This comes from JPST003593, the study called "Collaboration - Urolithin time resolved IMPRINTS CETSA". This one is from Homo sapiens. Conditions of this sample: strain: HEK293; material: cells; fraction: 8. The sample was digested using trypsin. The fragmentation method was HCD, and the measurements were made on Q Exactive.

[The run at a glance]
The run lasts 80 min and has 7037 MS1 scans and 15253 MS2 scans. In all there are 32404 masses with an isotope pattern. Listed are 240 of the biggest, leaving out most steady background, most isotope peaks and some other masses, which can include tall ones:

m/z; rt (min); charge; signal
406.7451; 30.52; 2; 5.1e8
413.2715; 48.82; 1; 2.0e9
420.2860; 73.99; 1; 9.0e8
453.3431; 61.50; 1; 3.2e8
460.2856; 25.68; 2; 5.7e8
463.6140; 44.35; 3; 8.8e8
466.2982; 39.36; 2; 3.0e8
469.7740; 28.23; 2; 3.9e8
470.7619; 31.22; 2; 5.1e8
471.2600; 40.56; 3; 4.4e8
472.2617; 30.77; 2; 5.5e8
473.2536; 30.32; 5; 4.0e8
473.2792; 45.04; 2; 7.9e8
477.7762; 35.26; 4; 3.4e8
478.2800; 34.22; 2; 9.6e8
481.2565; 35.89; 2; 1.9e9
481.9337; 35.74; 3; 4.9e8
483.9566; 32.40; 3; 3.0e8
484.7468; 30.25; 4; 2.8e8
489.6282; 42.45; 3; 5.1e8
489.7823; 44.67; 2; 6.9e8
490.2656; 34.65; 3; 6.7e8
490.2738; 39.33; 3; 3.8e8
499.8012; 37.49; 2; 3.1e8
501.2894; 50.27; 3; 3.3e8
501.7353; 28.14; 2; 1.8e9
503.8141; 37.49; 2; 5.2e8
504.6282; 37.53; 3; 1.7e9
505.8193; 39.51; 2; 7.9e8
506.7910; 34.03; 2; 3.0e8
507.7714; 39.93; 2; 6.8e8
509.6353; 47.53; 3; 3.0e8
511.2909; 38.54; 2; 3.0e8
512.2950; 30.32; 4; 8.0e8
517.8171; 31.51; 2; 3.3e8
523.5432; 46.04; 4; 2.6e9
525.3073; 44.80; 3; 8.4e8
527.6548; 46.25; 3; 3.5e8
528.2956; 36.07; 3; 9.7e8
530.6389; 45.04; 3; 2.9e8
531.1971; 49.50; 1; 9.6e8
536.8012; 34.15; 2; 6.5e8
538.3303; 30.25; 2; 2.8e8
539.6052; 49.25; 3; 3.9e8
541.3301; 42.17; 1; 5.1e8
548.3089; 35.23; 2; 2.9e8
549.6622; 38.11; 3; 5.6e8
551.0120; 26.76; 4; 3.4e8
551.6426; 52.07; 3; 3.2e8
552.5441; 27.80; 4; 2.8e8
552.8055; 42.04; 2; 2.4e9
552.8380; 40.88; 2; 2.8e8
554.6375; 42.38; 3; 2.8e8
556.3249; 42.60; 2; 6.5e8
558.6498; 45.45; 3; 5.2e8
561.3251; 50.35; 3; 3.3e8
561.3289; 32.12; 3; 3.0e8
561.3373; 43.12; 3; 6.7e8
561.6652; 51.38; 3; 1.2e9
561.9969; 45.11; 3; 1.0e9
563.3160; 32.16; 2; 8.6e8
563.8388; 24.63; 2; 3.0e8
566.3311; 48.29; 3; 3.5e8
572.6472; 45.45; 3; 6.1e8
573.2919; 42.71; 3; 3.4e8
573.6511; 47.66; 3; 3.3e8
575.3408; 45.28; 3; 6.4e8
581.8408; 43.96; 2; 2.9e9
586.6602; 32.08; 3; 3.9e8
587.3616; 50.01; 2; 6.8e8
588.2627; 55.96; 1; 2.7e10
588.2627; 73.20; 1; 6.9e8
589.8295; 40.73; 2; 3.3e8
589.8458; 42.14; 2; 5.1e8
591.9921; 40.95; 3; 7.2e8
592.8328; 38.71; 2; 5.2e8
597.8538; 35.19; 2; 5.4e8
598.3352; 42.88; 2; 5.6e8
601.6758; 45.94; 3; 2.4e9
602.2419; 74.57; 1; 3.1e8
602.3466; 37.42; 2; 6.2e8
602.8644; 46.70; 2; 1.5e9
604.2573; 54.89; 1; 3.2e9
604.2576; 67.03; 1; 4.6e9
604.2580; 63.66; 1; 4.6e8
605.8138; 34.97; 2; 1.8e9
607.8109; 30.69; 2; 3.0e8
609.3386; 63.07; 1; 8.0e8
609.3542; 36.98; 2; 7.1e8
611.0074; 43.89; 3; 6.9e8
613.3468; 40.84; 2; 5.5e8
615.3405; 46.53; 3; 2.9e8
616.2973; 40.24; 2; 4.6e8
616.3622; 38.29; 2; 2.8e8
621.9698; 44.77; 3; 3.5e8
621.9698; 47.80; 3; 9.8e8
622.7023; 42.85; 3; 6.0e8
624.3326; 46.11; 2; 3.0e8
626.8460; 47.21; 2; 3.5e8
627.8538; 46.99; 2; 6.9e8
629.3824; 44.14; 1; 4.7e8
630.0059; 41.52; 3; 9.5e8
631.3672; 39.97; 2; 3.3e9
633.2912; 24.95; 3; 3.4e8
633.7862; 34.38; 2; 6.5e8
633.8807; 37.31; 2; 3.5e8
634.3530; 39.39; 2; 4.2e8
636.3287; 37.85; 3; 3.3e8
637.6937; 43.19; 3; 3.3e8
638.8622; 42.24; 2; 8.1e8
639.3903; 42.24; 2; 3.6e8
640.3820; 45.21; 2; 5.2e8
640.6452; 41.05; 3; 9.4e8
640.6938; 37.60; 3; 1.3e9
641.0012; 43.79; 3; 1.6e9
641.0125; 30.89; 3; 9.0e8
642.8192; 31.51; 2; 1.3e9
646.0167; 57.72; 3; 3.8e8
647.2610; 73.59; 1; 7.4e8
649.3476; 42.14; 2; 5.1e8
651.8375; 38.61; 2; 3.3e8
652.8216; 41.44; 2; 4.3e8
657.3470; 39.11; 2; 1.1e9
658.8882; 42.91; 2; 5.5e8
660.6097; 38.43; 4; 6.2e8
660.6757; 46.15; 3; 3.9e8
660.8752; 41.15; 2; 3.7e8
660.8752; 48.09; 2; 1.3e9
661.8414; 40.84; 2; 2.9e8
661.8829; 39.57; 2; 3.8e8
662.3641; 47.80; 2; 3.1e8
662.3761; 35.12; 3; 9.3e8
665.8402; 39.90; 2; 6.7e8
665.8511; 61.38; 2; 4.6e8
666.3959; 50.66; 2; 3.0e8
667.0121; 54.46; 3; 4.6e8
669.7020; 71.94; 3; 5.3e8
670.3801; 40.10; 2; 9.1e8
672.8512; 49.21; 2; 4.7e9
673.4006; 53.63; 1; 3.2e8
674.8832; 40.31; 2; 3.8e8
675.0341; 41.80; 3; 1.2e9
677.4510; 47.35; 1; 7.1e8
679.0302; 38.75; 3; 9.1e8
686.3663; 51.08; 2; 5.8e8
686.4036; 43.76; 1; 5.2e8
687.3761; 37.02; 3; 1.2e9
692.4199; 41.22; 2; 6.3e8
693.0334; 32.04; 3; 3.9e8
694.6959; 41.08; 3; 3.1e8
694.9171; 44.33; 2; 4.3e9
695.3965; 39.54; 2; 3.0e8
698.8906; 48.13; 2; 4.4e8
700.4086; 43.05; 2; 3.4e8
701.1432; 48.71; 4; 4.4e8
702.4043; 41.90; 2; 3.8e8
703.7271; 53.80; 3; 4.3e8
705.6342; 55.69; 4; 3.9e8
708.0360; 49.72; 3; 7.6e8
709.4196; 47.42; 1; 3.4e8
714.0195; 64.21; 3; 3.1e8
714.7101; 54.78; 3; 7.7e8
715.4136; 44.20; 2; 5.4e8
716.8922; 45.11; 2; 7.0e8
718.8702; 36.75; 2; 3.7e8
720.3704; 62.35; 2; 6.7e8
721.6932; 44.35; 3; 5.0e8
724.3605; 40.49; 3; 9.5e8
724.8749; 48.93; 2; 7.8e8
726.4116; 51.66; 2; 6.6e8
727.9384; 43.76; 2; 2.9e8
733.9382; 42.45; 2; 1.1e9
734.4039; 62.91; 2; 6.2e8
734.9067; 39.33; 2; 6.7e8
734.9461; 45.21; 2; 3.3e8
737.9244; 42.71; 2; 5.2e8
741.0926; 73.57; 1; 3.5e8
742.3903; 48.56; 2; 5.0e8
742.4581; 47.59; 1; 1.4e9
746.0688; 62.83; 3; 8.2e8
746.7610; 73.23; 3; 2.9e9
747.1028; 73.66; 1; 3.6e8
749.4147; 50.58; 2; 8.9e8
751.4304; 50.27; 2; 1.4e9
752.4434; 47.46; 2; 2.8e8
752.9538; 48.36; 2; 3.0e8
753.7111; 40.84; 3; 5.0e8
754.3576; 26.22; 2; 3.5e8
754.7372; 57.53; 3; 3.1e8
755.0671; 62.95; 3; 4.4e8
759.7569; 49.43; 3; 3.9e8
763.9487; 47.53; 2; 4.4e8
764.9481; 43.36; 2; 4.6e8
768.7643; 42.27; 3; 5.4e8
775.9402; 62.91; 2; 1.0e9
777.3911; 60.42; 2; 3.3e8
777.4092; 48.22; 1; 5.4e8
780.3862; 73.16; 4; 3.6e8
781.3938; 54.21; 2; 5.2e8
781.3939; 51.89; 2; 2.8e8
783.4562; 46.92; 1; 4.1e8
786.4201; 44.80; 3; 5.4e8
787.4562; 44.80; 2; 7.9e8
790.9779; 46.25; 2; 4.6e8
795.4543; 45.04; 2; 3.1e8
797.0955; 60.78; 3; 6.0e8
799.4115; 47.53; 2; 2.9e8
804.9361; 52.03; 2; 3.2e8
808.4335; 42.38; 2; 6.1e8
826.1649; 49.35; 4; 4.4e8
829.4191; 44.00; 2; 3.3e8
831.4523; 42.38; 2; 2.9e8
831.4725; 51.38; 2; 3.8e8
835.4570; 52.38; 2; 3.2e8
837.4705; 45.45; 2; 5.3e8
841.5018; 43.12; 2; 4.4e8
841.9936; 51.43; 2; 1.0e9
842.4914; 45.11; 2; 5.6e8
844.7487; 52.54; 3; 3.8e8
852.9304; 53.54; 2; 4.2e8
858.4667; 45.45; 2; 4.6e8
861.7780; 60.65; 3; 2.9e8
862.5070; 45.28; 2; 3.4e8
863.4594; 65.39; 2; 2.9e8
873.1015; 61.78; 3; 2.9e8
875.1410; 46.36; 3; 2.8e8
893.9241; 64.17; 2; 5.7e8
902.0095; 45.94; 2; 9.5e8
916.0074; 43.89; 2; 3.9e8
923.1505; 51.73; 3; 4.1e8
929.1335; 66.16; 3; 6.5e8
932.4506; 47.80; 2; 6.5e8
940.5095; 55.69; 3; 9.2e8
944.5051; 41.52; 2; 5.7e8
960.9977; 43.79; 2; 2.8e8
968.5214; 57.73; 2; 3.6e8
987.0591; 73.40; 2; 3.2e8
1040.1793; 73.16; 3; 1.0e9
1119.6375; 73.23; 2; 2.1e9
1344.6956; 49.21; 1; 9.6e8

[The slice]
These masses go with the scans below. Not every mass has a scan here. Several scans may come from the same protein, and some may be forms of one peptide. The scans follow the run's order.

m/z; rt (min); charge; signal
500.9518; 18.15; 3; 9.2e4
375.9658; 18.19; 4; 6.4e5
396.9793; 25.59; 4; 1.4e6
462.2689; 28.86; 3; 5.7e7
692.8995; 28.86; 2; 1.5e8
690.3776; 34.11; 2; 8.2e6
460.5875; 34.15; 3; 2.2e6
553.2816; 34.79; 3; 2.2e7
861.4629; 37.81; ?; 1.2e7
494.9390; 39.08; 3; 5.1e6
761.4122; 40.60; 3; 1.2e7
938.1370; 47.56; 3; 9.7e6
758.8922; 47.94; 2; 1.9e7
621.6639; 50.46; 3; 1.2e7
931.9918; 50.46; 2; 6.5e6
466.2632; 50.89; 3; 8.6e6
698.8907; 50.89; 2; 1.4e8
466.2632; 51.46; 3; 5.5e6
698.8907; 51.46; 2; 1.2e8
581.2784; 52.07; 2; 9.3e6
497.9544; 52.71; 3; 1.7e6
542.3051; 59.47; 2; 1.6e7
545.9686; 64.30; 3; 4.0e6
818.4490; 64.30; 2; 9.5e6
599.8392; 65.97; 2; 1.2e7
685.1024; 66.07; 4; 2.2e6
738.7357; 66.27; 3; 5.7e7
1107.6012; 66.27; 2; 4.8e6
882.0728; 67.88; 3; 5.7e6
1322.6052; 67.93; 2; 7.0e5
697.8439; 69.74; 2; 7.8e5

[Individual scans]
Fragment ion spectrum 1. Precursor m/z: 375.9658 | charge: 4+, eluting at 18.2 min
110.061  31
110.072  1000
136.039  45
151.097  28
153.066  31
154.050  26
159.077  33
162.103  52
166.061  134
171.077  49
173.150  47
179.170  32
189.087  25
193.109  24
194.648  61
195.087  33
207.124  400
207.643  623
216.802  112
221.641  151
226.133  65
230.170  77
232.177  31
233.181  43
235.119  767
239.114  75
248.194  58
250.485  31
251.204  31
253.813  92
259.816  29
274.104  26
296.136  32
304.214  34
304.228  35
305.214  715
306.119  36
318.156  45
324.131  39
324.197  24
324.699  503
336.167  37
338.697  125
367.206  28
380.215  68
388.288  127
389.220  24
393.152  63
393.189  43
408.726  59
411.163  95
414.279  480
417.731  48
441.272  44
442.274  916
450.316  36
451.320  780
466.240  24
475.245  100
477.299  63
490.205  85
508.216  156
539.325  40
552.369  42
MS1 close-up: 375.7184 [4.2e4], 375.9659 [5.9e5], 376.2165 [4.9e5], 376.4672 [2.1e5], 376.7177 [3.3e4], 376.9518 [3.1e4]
Assignment: (tmtpro)-HPHTGDTK(tmtpro) (0.99)
Source protein: Death-associated protein 1 (DAP, P51397)
Explained peaks:
y1 +K(tmtpro) 451.320
y2 +T 552.369
b1 +(tmtpro)-H 442.274
b1++ 221.641
b2 +P 539.325
b3++ +H 338.697
b3+++ 226.133
b4++ +T 389.220
b4+++ 259.816
b5++ +G 417.731
b6++ +D 475.245
b4-H2O++ 380.215
b5-H2O++ 408.726
b6-H2O++ 466.240
a1 414.279
internal TG 159.077
internal PH-CO 207.124
internal PH 235.119
internal HT 239.114
internal TGD 274.104
internal HTG 296.136
internal PHT-H2O 318.156
internal PHT 336.167
internal PHTG 393.189
internal HTGD 411.163
internal PHTGD 508.216
H immonium 110.072
intact tag 305.214

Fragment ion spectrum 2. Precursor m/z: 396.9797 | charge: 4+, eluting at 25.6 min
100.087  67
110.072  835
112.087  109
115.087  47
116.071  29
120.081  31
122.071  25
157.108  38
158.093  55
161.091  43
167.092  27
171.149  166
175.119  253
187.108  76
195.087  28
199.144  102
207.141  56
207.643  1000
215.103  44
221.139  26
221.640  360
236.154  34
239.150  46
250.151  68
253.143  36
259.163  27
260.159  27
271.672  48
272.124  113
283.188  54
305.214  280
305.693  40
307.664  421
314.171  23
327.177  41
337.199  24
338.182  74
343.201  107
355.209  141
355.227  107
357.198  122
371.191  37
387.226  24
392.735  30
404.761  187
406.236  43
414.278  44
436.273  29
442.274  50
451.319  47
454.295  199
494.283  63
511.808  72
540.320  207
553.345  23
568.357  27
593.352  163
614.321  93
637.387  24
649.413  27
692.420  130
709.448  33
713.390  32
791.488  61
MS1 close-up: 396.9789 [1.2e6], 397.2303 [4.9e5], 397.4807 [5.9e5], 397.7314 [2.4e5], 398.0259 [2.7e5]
Assignment: (tmtpro)-HGDVVVVRPM(ox)R (0.98)
Source protein: Cytoplasmic tRNA 2-thiolation protein 2 (CTU2, Q2VPK5)
Explained peaks:
y1 +R 175.119
y6++ 387.226
b1 +(tmtpro)-H 442.274
b1++ 221.640
b2++ +G 250.151
b3 +D 614.321
b3++ 307.664
b4 +V 713.390
b4++ 357.198
y1-H2O 157.108
y1-NH3 158.093
y3-CH4SO 355.209
y6-CH4SO 709.448
y6-CH4SO++ 355.227
a1 414.278
internal GDV 272.124
internal DVV 314.171
internal GDVV 371.191
H immonium 110.072
R-NH3 immonium 112.087
intact tag 305.214

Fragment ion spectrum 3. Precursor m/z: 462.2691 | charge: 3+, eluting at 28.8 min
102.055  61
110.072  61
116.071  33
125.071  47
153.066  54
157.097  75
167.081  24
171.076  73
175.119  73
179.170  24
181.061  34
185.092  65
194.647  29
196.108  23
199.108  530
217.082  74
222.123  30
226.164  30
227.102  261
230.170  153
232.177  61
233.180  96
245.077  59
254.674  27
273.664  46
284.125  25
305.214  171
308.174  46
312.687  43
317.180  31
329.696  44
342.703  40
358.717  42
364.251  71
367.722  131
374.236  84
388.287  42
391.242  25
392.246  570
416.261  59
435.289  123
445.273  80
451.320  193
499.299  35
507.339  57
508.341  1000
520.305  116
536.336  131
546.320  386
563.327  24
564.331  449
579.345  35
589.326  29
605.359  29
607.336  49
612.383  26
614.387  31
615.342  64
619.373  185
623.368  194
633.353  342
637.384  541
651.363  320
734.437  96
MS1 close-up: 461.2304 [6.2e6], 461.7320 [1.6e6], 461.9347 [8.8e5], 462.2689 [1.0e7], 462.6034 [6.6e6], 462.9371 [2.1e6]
Assignment: (tmtpro)-SATSPEGK(tmtpro) (0.99)
Source protein: Elongation factor 2 (EEF2, P13639)
Explained peaks:
y1 +K(tmtpro) 451.320
y1++ 226.164
y2 +G 508.341
y2++ 254.674
y3 +E 637.384
y4 +P 734.437
y4++ 367.722
y6+++ +TS 308.174
b1 +(tmtpro)-S 392.246
b3 +AT 564.331
b4 +S 651.363
y3-H2O 619.373
y4-H2O++ 358.717
b2-H2O 445.273
b3-H2O 546.320
b4-H2O 633.353
a1 364.251
a2 435.289
a3 536.336
a4 623.368
internal SP-CO 157.097
internal SP-H2O 167.081
internal SP 185.092
internal PE-CO 199.108
internal PE 227.102
internal PEG 284.125
E immonium 102.055
intact tag 305.214

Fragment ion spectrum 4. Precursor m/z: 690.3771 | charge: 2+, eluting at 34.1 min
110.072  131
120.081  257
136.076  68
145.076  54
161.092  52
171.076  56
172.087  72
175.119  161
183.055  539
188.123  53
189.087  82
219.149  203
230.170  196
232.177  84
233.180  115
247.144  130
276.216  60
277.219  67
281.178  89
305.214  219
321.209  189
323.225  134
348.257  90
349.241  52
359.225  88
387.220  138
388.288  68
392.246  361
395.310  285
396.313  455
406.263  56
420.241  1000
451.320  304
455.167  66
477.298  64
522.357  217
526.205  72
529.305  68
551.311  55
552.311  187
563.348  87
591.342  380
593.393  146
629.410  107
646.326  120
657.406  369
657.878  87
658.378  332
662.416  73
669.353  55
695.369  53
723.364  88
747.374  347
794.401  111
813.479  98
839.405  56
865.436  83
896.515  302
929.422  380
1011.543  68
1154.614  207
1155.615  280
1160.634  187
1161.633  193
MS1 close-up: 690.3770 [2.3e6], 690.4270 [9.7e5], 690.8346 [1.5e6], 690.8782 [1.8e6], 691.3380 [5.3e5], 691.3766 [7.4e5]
Assignment: (tmtpro)-N(deam)M(ox)GYAAK(tmtpro) (0.99)
Source protein: Charged multivesicular body protein 4b (CHMP4B, Q9H444)
Explained peaks:
y1 +K(tmtpro) 451.320
y2 +A 522.357
y3 +A 593.393
y5 +GY 813.479
b1 +(tmtpro)-N(deam) 420.241
y6-CH4SO 896.515
b4-CH4SO 723.364
b5-CH4SO 794.401
b6-CH4SO 865.436
a1 392.246
p-CH4SO++ 658.378
Y immonium 136.076
intact tag 305.214

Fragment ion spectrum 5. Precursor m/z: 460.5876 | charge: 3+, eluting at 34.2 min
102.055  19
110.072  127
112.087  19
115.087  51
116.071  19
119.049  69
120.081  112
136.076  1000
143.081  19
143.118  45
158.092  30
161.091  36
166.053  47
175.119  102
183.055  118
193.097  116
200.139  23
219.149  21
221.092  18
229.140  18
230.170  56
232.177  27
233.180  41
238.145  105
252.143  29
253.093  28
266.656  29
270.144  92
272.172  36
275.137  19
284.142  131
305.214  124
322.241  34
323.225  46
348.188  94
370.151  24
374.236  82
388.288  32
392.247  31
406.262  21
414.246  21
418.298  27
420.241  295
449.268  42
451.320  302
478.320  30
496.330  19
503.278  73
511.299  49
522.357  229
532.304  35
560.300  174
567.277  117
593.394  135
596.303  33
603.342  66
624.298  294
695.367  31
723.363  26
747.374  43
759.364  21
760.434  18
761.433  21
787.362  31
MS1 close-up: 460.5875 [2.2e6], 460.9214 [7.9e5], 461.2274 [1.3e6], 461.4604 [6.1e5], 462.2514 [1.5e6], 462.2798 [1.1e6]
Same neutral mass as scan 4, at another charge and at about the same time. Shared peaks include that scan's b1, y1, y2 and y3.
Assignment: (tmtpro)-N(deam)M(ox)GYAAK(tmtpro) (0.99)
Source protein: Charged multivesicular body protein 4b (CHMP4B, Q9H444)
Explained peaks:
y1 +K(tmtpro) 451.320
y2 +A 522.357
y3 +A 593.394
b1 +(tmtpro)-N(deam) 420.241
b2 +M(ox) 567.277
b3 +G 624.298
b4 +Y 787.362
b2-CH4SO 503.278
b3-CH4SO 560.300
b4-CH4SO 723.363
a1 392.247
a3 596.303
a4 759.364
internal AA-CO 115.087
internal AA 143.081
internal GY-CO 193.097
internal GY 221.092
Y immonium 136.076
intact tag 305.214

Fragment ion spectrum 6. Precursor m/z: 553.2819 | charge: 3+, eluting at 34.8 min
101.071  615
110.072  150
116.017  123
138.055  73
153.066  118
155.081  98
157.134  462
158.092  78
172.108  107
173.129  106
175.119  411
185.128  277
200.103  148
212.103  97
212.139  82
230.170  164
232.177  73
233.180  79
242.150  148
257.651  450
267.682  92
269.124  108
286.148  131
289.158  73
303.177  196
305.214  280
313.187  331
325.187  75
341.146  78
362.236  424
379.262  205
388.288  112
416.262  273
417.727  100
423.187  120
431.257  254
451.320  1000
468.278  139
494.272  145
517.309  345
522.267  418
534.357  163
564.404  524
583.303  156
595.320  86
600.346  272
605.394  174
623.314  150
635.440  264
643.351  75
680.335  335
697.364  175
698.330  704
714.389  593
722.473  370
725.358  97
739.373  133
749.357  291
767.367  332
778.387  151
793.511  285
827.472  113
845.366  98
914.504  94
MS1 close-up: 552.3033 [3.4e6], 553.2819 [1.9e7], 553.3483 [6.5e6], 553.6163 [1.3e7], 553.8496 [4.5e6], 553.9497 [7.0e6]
Assignment: (tmtpro)-GC(cam)TGSLNM(ox)TLQR (0.99)
Source protein: PDZ and LIM domain protein 5 (PDLIM5, Q96HC4)
Explained peaks:
y1 +R 175.119
y2 +Q 303.177
y3 +L 416.262
y4 +T 517.309
y6 +NM(ox) 778.387
b1 +(tmtpro)-G 362.236
b2 +C(cam) 522.267
b3 +T 623.314
b4 +G 680.335
b5 +S 767.367
y1-NH3 158.092
y2-NH3 286.148
y5-CH4SO 600.346
y6-CH4SO 714.389
y7-CH4SO 827.472
y8-CH4SO 914.504
b5-H2O 749.357
a2 494.272
a3 595.320
a5 739.373
Q immonium 101.071
intact tag 305.214

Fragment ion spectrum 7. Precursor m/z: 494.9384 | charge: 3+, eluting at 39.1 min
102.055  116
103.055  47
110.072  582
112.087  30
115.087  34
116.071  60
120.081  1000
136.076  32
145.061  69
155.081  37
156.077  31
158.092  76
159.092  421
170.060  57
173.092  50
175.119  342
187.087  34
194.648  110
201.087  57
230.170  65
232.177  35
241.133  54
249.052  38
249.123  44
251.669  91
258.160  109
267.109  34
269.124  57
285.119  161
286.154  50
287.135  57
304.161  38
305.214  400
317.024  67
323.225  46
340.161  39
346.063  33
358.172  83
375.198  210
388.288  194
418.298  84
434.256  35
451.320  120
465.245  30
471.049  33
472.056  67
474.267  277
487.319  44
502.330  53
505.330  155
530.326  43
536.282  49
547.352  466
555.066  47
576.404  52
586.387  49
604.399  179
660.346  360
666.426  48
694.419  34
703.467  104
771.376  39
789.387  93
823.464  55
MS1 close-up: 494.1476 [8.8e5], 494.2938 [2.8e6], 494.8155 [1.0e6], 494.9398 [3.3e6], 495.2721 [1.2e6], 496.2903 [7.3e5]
Assignment: K(tmtpro)NFEWVAER (0.98)
Source protein: Bifunctional phosphoribosylaminoimidazole carboxylase/phosphoribosylaminoimidazole succinocarboxamide synthetase (PAICS, P22234)
Explained peaks:
y1 +R 175.119
y2 +E 304.161
y3 +A 375.198
y4 +V 474.267
y5 +W 660.346
y6 +E 789.387
b2 +K(tmtpro)N 547.352
b3 +F 694.419
b4 +E 823.464
y1-NH3 158.092
y2-H2O 286.154
y2-NH3 287.135
y3-NH3 358.172
y6-H2O 771.376
b2-NH3 530.326
a3 666.426
internal AE-CO 173.092
internal AE 201.087
E immonium 102.055
R-NH3 immonium 112.087
F immonium 120.081
W immonium 159.092
intact tag 305.214

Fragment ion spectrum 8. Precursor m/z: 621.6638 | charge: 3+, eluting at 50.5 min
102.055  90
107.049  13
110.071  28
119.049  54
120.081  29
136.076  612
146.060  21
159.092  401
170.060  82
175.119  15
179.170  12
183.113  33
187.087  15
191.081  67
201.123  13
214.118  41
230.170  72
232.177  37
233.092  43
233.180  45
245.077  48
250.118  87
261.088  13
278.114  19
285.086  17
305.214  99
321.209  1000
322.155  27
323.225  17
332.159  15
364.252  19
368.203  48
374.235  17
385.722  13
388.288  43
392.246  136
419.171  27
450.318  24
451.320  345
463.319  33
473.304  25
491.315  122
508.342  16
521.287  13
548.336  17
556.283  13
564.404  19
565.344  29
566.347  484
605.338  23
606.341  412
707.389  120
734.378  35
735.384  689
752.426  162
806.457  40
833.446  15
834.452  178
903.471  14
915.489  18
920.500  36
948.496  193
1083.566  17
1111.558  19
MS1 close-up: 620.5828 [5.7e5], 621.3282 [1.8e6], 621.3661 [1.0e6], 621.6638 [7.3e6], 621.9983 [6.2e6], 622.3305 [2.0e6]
Assignment: (tmtpro)-SVDEVNYWDK(tmtpro) (0.99)
Source protein: 2-oxoisovalerate dehydrogenase subunit alpha, mitochondrial (BCKDHA, P12694)
Explained peaks:
y1 +K(tmtpro) 451.320
y2 +D 566.347
y3 +W 752.426
y4 +Y 915.489
b1 +(tmtpro)-S 392.246
b2 +V 491.315
b3 +D 606.341
b4 +E 735.384
b5 +V 834.452
b6 +N 948.496
b7 +Y 1111.558
y2-H2O 548.336
y3-NH3++ 368.203
b2-H2O 473.304
a1 364.252
a2 463.319
a4 707.389
a5 806.457
a6 920.500
a7 1083.566
internal VN 214.118
internal DE 245.077
internal NY-CO 250.118
internal NY 278.114
E immonium 102.055
Y immonium 136.076
W immonium 159.092
intact tag 305.214

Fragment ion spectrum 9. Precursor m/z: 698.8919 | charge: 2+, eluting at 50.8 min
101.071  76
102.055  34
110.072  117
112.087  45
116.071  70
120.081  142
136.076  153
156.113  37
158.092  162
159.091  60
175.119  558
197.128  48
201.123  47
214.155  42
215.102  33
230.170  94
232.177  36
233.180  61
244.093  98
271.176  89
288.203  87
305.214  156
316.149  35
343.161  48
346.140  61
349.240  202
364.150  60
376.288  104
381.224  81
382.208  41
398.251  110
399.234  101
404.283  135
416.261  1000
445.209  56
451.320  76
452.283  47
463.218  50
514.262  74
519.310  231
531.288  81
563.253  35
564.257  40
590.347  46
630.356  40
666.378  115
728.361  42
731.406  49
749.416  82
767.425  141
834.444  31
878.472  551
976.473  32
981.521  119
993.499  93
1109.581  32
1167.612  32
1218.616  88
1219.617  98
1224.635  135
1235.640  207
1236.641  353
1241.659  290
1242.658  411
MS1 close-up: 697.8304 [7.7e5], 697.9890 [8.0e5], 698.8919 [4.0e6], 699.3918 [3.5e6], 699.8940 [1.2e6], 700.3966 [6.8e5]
Assignment: (tmtpro)-VN(deam)FTVDQIR (0.99)
Source protein: Elongation factor 2 (EEF2, P13639)
Explained peaks:
y1 +R 175.119
y2 +I 288.203
y3 +Q 416.261
y4 +D 531.288
y5 +V 630.356
y6 +T 731.406
y7 +F 878.472
y8 +N(deam) 993.499
b1 +(tmtpro)-V 404.283
b2 +N(deam) 519.310
b3 +F 666.378
b4 +T 767.425
b6 +VD 981.521
b7 +Q 1109.581
y1-NH3 158.092
y2-NH3 271.176
y3-H2O 398.251
y3-NH3 399.234
y4-NH3 514.262
y8-NH3 976.473
b4-H2O 749.416
a1 376.288
internal TV 201.123
internal VD 215.102
internal DQ 244.093
internal TVD 316.149
internal VDQ 343.161
internal N(deam)FT-H2O 346.140
internal N(deam)FT 364.150
internal N(deam)FTV 463.218
Q immonium 101.071
R-NH3 immonium 112.087
F immonium 120.081
intact tag 305.214

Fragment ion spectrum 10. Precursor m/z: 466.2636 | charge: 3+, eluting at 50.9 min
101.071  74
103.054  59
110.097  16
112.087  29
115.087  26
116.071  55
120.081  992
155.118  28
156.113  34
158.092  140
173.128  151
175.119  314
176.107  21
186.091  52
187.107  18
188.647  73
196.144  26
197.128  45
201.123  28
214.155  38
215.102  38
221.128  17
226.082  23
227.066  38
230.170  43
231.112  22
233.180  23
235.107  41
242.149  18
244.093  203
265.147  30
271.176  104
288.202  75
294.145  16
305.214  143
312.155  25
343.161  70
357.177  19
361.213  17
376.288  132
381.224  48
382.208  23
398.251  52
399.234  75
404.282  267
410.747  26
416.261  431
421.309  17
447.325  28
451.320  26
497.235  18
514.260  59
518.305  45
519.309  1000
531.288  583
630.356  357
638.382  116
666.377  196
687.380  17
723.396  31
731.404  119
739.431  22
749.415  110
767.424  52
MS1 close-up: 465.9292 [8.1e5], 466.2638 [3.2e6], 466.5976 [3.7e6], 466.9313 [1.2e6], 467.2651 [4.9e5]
The same neutral mass as scan 9, in a different charge state and at about the same time. Shared peaks include that scan's b3, b4, y1, y2, y3, y4, y5 and y6.
Assignment: (tmtpro)-VN(deam)FTVDQIR (0.99)
Source protein: Elongation factor 2 (EEF2, P13639)
Explained peaks:
y1 +R 175.119
y2 +I 288.202
y3 +Q 416.261
y4 +D 531.288
y5 +V 630.356
y6 +T 731.404
b1 +(tmtpro)-V 404.282
b2 +N(deam) 519.309
b3 +F 666.377
b4 +T 767.424
y1-NH3 158.092
y2-NH3 271.176
y3-H2O 398.251
y3-NH3 399.234
y4-NH3 514.260
b4-H2O 749.415
a1 376.288
a3 638.382
a4 739.431
internal TV-CO 173.128
internal VD-CO 187.107
internal TV 201.123
internal QI-CO 214.155
internal VD 215.102
internal QI 242.149
internal DQ 244.093
internal VDQ 343.161
internal DQI 357.177
Q immonium 101.071
R-NH3 immonium 112.087
F immonium 120.081
intact tag 305.214

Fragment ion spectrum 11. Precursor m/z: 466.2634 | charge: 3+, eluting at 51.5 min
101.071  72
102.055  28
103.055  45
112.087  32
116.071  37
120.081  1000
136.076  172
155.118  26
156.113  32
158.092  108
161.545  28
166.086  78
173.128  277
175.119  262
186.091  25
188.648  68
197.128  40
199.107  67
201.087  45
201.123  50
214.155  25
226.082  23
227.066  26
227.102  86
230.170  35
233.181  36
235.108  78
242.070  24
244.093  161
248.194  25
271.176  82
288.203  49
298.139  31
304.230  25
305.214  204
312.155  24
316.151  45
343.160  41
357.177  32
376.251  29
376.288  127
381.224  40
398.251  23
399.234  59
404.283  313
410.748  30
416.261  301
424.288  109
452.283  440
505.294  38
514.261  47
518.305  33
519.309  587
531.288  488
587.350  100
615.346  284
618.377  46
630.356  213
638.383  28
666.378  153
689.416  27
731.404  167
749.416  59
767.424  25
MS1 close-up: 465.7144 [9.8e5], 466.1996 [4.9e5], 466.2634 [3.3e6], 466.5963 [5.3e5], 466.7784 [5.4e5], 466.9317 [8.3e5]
Same precursor as scan 10. Recurring here: scan 10's b3, b4, y1, y2, y3, y4, y5 and y6.
Assignment: (tmtpro)-VN(deam)FTVDQIR (0.99)
Source protein: Elongation factor 2 (EEF2, P13639)
Explained peaks:
y1 +R 175.119
y2 +I 288.203
y3 +Q 416.261
y4 +D 531.288
y5 +V 630.356
y6 +T 731.404
b1 +(tmtpro)-V 404.283
b2 +N(deam) 519.309
b3 +F 666.378
b4 +T 767.424
y1-NH3 158.092
y2-NH3 271.176
y3-H2O 398.251
y3-NH3 399.234
y4-NH3 514.261
b4-H2O 749.416
a1 376.288
a3 638.383
internal TV-CO 173.128
internal TV 201.123
internal DQ 244.093
internal TVD-H2O 298.139
internal TVD 316.151
internal VDQ 343.160
internal DQI 357.177
Q immonium 101.071
R-NH3 immonium 112.087
F immonium 120.081
intact tag 305.214

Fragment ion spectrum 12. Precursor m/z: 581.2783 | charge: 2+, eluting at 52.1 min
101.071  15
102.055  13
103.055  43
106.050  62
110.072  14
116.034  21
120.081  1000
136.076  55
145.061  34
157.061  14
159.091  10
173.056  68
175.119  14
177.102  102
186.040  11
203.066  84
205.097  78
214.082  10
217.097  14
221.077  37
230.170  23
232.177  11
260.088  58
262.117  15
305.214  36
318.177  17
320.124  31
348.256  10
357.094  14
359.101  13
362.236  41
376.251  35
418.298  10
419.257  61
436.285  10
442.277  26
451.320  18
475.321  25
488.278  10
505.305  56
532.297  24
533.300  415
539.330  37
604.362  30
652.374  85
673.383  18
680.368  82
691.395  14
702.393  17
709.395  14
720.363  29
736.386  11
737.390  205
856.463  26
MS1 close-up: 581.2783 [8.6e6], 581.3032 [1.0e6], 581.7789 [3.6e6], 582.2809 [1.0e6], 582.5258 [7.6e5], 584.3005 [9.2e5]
Assignment: (tmtpro)-GGNFGFGDS (0.99)
Source protein: Heterogeneous nuclear ribonucleoproteins A2/B1 (HNRNPA2B1, P22626)
Explained peaks:
y1 +S 106.050
y2 +D 221.077
b1 +(tmtpro)-G 362.236
b2 +G 419.257
b3 +N 533.300
b4 +F 680.368
b5 +G 737.390
y2-H2O 203.066
y3-H2O 260.088
b5-NH3 720.363
a3 505.305
a4 652.374
a5 709.395
internal GD-CO 145.061
internal GD 173.056
internal FG-CO 177.102
internal FG 205.097
internal NF 262.117
internal FGD 320.124
F immonium 120.081
intact tag 305.214

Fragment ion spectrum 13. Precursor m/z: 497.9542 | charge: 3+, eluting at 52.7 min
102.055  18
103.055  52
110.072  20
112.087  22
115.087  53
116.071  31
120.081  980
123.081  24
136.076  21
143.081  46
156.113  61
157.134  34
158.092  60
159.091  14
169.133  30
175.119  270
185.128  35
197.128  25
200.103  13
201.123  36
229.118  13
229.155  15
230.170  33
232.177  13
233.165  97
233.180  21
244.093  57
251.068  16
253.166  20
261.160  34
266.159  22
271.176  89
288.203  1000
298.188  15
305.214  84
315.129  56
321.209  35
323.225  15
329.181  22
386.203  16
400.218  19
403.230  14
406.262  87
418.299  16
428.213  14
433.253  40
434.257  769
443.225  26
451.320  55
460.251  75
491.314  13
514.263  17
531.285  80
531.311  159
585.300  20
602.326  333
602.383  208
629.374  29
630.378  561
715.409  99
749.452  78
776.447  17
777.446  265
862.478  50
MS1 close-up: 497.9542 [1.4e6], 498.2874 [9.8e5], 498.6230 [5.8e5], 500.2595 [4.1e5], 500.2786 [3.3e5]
Assignment: (tmtpro)-EPVFIAAGDIR (0.99)
Source protein: Phosphatidylinositol 4-kinase beta (PI4KB, Q9UBF8)
Explained peaks:
y1 +R 175.119
y2 +I 288.203
y3 +D 403.230
y4 +G 460.251
y5 +A 531.285
y6 +A 602.326
y7 +I 715.409
y8 +F 862.478
b1 +(tmtpro)-E 434.257
b2 +P 531.311
b3 +V 630.378
b4 +F 777.446
y1-NH3 158.092
y2-NH3 271.176
y3-NH3 386.203
y4-NH3 443.225
y5-NH3 514.263
y6-NH3 585.300
a1 406.262
a3 602.383
a4 749.452
internal AA-CO 115.087
internal AA 143.081
internal IA-CO 157.134
internal PV-CO 169.133
internal IA 185.128
internal PV 197.128
internal AAG 200.103
internal DI-CO 201.123
internal DI 229.118
internal FI-CO 233.165
internal AGD 244.093
internal FI 261.160
internal AAGD 315.129
E immonium 102.055
R-NH3 immonium 112.087
F immonium 120.081
intact tag 305.214

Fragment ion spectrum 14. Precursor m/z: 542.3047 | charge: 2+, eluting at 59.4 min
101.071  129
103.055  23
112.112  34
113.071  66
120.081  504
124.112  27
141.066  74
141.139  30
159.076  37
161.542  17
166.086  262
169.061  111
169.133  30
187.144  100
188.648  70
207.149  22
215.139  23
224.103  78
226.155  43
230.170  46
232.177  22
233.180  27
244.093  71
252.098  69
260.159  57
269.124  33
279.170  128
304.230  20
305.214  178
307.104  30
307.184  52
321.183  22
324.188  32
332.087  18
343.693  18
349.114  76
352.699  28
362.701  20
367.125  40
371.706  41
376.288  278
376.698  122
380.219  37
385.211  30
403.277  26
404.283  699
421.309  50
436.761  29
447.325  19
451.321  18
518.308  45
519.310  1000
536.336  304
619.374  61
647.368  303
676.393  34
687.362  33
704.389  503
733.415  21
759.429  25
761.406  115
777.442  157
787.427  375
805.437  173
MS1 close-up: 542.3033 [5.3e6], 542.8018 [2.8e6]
Assignment: (tmtpro)-VDQGTLF (0.99)
Source protein: S-phase kinase-associated protein 1 (SKP1, P63208)
Explained peaks:
y1 +F 166.086
y2 +L 279.170
y3 +T 380.219
b1 +(tmtpro)-V 404.283
b2 +D 519.310
b3 +Q 647.368
b4 +G 704.389
b5 +T 805.437
b4-NH3 687.362
b5-H2O 787.427
a1 376.288
a3 619.374
a4 676.393
a5 777.442
internal GT-H2O 141.066
internal GT 159.076
internal TL-CO 187.144
internal TL 215.139
internal DQ 244.093
Q immonium 101.071
F immonium 120.081
intact tag 305.214

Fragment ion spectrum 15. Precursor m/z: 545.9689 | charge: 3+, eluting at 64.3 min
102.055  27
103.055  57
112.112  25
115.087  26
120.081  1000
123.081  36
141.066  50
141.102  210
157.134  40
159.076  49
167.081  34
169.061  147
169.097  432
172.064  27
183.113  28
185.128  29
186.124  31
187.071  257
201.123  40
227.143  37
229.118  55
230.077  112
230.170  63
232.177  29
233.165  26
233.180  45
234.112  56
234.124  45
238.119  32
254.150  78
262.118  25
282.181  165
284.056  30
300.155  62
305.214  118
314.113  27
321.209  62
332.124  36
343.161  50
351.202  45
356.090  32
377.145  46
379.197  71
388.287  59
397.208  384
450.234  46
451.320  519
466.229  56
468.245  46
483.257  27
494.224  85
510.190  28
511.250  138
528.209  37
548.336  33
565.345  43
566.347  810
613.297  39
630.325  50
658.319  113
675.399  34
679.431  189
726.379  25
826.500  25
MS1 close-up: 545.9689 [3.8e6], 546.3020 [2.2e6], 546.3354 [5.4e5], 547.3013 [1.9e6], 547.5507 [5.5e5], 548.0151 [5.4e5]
Assignment: EGIPALDNFLDK(tmtpro) (0.99)
Source protein: Elongation factor 2 (EEF2, P13639)
Explained peaks:
y1 +K(tmtpro) 451.320
y2 +D 566.347
y3 +L 679.431
y4 +F 826.500
b2 +EG 187.071
b3 +I 300.155
b4 +P 397.208
b5 +A 468.245
y2-H2O 548.336
b2-H2O 169.061
b4-H2O 379.197
b5-H2O 450.234
a1 102.055
a2 159.076
internal PA-CO 141.102
internal AL-CO 157.134
internal PA 169.097
internal AL 185.128
internal LD-CO 201.123
internal LD 229.118
internal DN 230.077
internal NF-CO 234.124
internal NF 262.118
internal IPA 282.181
internal LDN 343.161
internal DNF 377.145
internal PALDN 511.250
internal PALDNF 658.319
F immonium 120.081
intact tag 305.214

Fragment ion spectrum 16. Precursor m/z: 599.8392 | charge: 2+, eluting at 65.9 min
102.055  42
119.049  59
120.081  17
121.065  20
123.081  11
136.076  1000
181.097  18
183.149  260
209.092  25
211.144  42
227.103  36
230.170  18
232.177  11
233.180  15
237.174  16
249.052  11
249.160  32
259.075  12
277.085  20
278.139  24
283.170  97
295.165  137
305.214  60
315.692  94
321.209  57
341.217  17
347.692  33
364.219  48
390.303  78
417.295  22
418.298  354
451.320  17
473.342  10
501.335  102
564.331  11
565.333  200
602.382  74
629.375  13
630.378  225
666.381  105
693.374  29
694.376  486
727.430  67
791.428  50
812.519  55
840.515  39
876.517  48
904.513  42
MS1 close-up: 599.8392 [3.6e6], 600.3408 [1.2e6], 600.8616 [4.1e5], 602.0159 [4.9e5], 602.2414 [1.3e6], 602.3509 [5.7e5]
Assignment: (tmtpro)-LM(ox)EPIYL (0.98)
Source protein: Elongation factor 2 (EEF2, P13639)
Explained peaks:
y2 +YL 295.165
b1 +(tmtpro)-L 418.298
b2 +M(ox) 565.333
b3 +E 694.376
b4 +P 791.428
b5 +I 904.513
b2-CH4SO 501.335
b3-CH4SO 630.378
b4-CH4SO 727.430
b5-CH4SO 840.515
a1 390.303
a3 666.381
a5 876.517
internal PI-CO 183.149
internal EP-H2O 209.092
internal PI 211.144
internal EP 227.103
internal M(ox)E-H2O 259.075
internal M(ox)E 277.085
E immonium 102.055
Y immonium 136.076
intact tag 305.214

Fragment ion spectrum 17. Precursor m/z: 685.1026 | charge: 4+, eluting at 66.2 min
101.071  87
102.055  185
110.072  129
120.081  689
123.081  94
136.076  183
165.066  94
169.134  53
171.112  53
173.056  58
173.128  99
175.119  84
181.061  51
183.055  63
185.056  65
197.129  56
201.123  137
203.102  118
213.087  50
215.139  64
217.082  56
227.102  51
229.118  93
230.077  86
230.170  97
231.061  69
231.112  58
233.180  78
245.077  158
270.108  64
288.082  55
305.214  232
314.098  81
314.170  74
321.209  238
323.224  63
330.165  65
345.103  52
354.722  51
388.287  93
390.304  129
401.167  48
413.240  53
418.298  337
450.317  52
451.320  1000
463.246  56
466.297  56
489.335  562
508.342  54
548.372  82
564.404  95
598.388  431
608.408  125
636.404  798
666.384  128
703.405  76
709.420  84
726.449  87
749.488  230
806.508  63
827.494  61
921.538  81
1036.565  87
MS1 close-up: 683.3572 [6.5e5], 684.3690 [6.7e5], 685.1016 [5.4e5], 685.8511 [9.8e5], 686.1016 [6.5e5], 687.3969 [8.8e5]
Assignment: (tmtpro)-IAFLGDDESALDNDETQFK(tmtpro) via the M+1 peak (0.99)
Source protein: Myotubularin-related protein 12 (MTMR12, Q9C0I1)
Explained peaks:
y1 +K(tmtpro) 451.320
y2 +F 598.388
y3 +Q 726.449
y4 +T 827.494
b1 +(tmtpro)-I 418.298
b2 +A 489.335
b3 +F 636.404
b4 +L 749.488
b5 +G 806.508
b6 +D 921.538
b7 +D 1036.565
y3-NH3 709.420
a1 390.304
a3 608.408
internal LG 171.112
internal GD 173.056
internal LD-CO 201.123
internal ES 217.082
internal LD 229.118
internal DN 230.077
internal DD 231.061
internal DE 245.077
internal GDD 288.082
internal DND 345.103
internal LGDD 401.167
Q immonium 101.071
E immonium 102.055
F immonium 120.081
intact tag 305.214

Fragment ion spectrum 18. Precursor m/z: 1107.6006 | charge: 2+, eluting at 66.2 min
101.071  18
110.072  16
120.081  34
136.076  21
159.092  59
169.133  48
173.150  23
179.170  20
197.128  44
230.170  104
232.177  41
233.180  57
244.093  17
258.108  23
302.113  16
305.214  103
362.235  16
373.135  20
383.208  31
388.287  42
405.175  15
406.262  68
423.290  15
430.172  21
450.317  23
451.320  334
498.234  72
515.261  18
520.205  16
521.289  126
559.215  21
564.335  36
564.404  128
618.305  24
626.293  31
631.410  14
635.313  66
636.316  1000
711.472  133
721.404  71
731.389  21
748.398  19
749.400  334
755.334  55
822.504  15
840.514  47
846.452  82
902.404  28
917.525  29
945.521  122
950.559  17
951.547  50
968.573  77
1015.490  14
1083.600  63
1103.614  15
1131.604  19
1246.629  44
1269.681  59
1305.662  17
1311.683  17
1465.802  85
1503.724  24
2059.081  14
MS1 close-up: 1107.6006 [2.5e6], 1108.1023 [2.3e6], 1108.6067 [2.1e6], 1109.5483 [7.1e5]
Assignment: (tmtpro)-TDDIPVWDQEFLK(tmtpro) (0.99)
Source protein: S-phase kinase-associated protein 1 (SKP1, P63208)
Explained peaks:
y1 +K(tmtpro) 451.320
y2 +L 564.404
y3 +F 711.472
y4 +E 840.514
y5 +Q 968.573
y6 +D 1083.600
y7 +W 1269.681
y9 +PV 1465.802
b1 +(tmtpro)-T 406.262
b2 +D 521.289
b3 +D 636.316
b4 +I 749.400
b5 +P 846.452
b6 +V 945.521
b7 +W 1131.604
b8 +D 1246.629
b10 +QE 1503.724
y4-H2O 822.504
y5-H2O 950.559
y5-NH3 951.547
b3-H2O 618.305
b4-H2O 731.389
a4 721.404
a6 917.525
internal PV-CO 169.133
internal PV 197.128
internal DQ 244.093
internal QE 258.108
internal WD 302.113
internal DQE 373.135
internal PVW 383.208
internal QEF 405.175
internal WDQ 430.172
internal PVWD 498.234
internal DQEF 520.205
internal WDQE 559.215
internal PVWDQ 626.293
internal PVWDQE 755.334
Q immonium 101.071
F immonium 120.081
W immonium 159.092
intact tag 305.214

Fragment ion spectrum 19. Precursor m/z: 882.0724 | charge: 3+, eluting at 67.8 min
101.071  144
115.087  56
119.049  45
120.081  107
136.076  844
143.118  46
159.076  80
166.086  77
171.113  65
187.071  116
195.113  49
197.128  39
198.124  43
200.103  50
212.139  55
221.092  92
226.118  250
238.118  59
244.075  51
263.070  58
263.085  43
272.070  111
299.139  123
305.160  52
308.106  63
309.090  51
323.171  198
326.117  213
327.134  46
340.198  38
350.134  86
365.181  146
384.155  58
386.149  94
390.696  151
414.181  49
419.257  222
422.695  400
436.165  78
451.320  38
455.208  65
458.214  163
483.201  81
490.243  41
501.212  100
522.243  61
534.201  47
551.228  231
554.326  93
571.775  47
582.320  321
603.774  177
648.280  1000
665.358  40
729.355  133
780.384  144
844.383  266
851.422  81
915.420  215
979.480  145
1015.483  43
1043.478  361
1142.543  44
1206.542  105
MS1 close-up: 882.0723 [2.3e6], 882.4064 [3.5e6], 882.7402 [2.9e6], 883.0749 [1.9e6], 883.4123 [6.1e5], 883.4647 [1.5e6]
Assignment: (tmtpro)-NYM(ox)DAQYYGEIGIGTPPQC(cam)F (0.99)
Source protein: Cathepsin D (CTSD, P07339)
Explained peaks:
y1 +F 166.086
y2 +C(cam) 326.117
y4 +PQ 551.228
y5 +P 648.280
b1 +(tmtpro)-N 419.257
b2 +Y 582.320
b3 +M(ox) 729.355
b4 +D 844.383
b5 +A 915.420
b6 +Q 1043.478
b7 +Y 1206.542
y2-H2O 308.106
y3-H2O 436.165
y4-NH3 534.201
b3-CH4SO 665.358
b4-CH4SO 780.384
b5-CH4SO 851.422
b6-CH4SO 979.480
b7-CH4SO 1142.543
a2 554.326
a6 1015.483
internal IG-CO 143.118
internal GT 159.076
internal IG 171.113
internal DA 187.071
internal PP 195.113
internal PQ-CO 198.124
internal AQ 200.103
internal YG 221.092
internal PQ 226.118
internal M(ox)D 263.070
internal YY-CO 299.139
internal PPQ 323.171
internal YY 327.134
internal YGE 350.134
internal YYG 384.155
internal PQC(cam) 386.149
internal PPQC(cam) 483.201
Q immonium 101.071
F immonium 120.081
Y immonium 136.076

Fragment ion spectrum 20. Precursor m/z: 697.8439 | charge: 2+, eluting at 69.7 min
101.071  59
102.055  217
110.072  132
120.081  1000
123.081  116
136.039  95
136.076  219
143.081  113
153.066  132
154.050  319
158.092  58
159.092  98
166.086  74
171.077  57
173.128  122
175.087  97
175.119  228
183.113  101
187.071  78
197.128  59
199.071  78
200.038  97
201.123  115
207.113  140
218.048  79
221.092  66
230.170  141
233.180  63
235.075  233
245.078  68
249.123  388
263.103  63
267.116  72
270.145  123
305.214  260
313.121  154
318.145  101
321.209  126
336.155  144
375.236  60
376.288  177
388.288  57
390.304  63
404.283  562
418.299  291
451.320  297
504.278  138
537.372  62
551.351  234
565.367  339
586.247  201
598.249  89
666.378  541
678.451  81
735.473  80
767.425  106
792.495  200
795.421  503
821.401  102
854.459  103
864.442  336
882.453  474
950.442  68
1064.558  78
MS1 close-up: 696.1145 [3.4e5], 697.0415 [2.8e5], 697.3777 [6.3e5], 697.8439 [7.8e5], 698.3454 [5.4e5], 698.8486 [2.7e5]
Assignment: (tmtpro)-VFDESLSM(ox)F (0.99)
Source protein: Peptidylprolyl isomerase domain and WD repeat-containing protein 1 (PPWD1, Q96BP3)
Explained peaks:
y1 +F 166.086
y2 +M(ox) 313.121
b1 +(tmtpro)-V 404.283
b2 +F 551.351
b3 +D 666.378
b4 +E 795.421
b5 +S 882.453
y2-CH4SO 249.123
y3-CH4SO 336.155
b5-H2O 864.442
b7-H2O 1064.558
a1 376.288
a4 767.425
a5 854.459
E immonium 102.055
F immonium 120.081
intact tag 305.214

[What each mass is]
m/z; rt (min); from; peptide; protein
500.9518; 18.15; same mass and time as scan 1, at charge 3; (tmtpro)-HPHTGDTK(tmtpro); DAP
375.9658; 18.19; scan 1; (tmtpro)-HPHTGDTK(tmtpro); DAP
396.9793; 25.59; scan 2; (tmtpro)-HGDVVVVRPM(ox)R; CTU2
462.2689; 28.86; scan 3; (tmtpro)-SATSPEGK(tmtpro); EEF2
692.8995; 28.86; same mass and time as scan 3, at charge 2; (tmtpro)-SATSPEGK(tmtpro); EEF2
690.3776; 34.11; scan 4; (tmtpro)-N(deam)M(ox)GYAAK(tmtpro); CHMP4B
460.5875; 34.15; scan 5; (tmtpro)-N(deam)M(ox)GYAAK(tmtpro); CHMP4B
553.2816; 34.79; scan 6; (tmtpro)-GC(cam)TGSLNM(ox)TLQR; PDLIM5
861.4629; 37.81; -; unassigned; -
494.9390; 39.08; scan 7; K(tmtpro)NFEWVAER; PAICS
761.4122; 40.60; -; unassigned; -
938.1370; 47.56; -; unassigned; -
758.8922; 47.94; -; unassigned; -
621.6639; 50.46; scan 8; (tmtpro)-SVDEVNYWDK(tmtpro); BCKDHA
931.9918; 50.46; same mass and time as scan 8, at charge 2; (tmtpro)-SVDEVNYWDK(tmtpro); BCKDHA
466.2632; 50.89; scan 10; (tmtpro)-VN(deam)FTVDQIR; EEF2
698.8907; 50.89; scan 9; (tmtpro)-VN(deam)FTVDQIR; EEF2
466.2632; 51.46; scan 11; (tmtpro)-VN(deam)FTVDQIR; EEF2
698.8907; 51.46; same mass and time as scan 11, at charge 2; (tmtpro)-VN(deam)FTVDQIR; EEF2
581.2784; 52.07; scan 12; (tmtpro)-GGNFGFGDS; HNRNPA2B1
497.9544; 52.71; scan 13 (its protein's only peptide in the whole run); (tmtpro)-EPVFIAAGDIR; PI4KB (rests on one peptide)
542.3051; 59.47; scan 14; (tmtpro)-VDQGTLF; SKP1
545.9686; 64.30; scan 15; EGIPALDNFLDK(tmtpro); EEF2
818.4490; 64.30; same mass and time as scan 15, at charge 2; EGIPALDNFLDK(tmtpro); EEF2
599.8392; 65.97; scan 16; (tmtpro)-LM(ox)EPIYL; EEF2
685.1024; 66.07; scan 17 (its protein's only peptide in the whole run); (tmtpro)-IAFLGDDESALDNDETQFK(tmtpro) via the M+1 peak; MTMR12 (rests on one peptide)
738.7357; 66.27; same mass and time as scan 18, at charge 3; (tmtpro)-TDDIPVWDQEFLK(tmtpro); SKP1
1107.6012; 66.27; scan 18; (tmtpro)-TDDIPVWDQEFLK(tmtpro); SKP1
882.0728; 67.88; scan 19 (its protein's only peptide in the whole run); (tmtpro)-NYM(ox)DAQYYGEIGIGTPPQC(cam)F; CTSD (rests on one peptide)
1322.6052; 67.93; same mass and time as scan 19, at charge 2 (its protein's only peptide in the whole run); (tmtpro)-NYM(ox)DAQYYGEIGIGTPPQC(cam)F; CTSD (rests on one peptide)
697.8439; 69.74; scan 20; (tmtpro)-VFDESLSM(ox)F; PPWD1

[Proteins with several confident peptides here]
- Scans 3, 9, 10, 11, 15 and 16: 4 peptides of Elongation factor 2 (EEF2, P13639). These scans cover residues 2-10, 276-283, 740-746 and 846-857 of its 858 residues.
- Scans 14 and 18: 2 peptides of S-phase kinase-associated protein 1 (SKP1, P63208). These scans cover residues 82-101 of its 163 residues.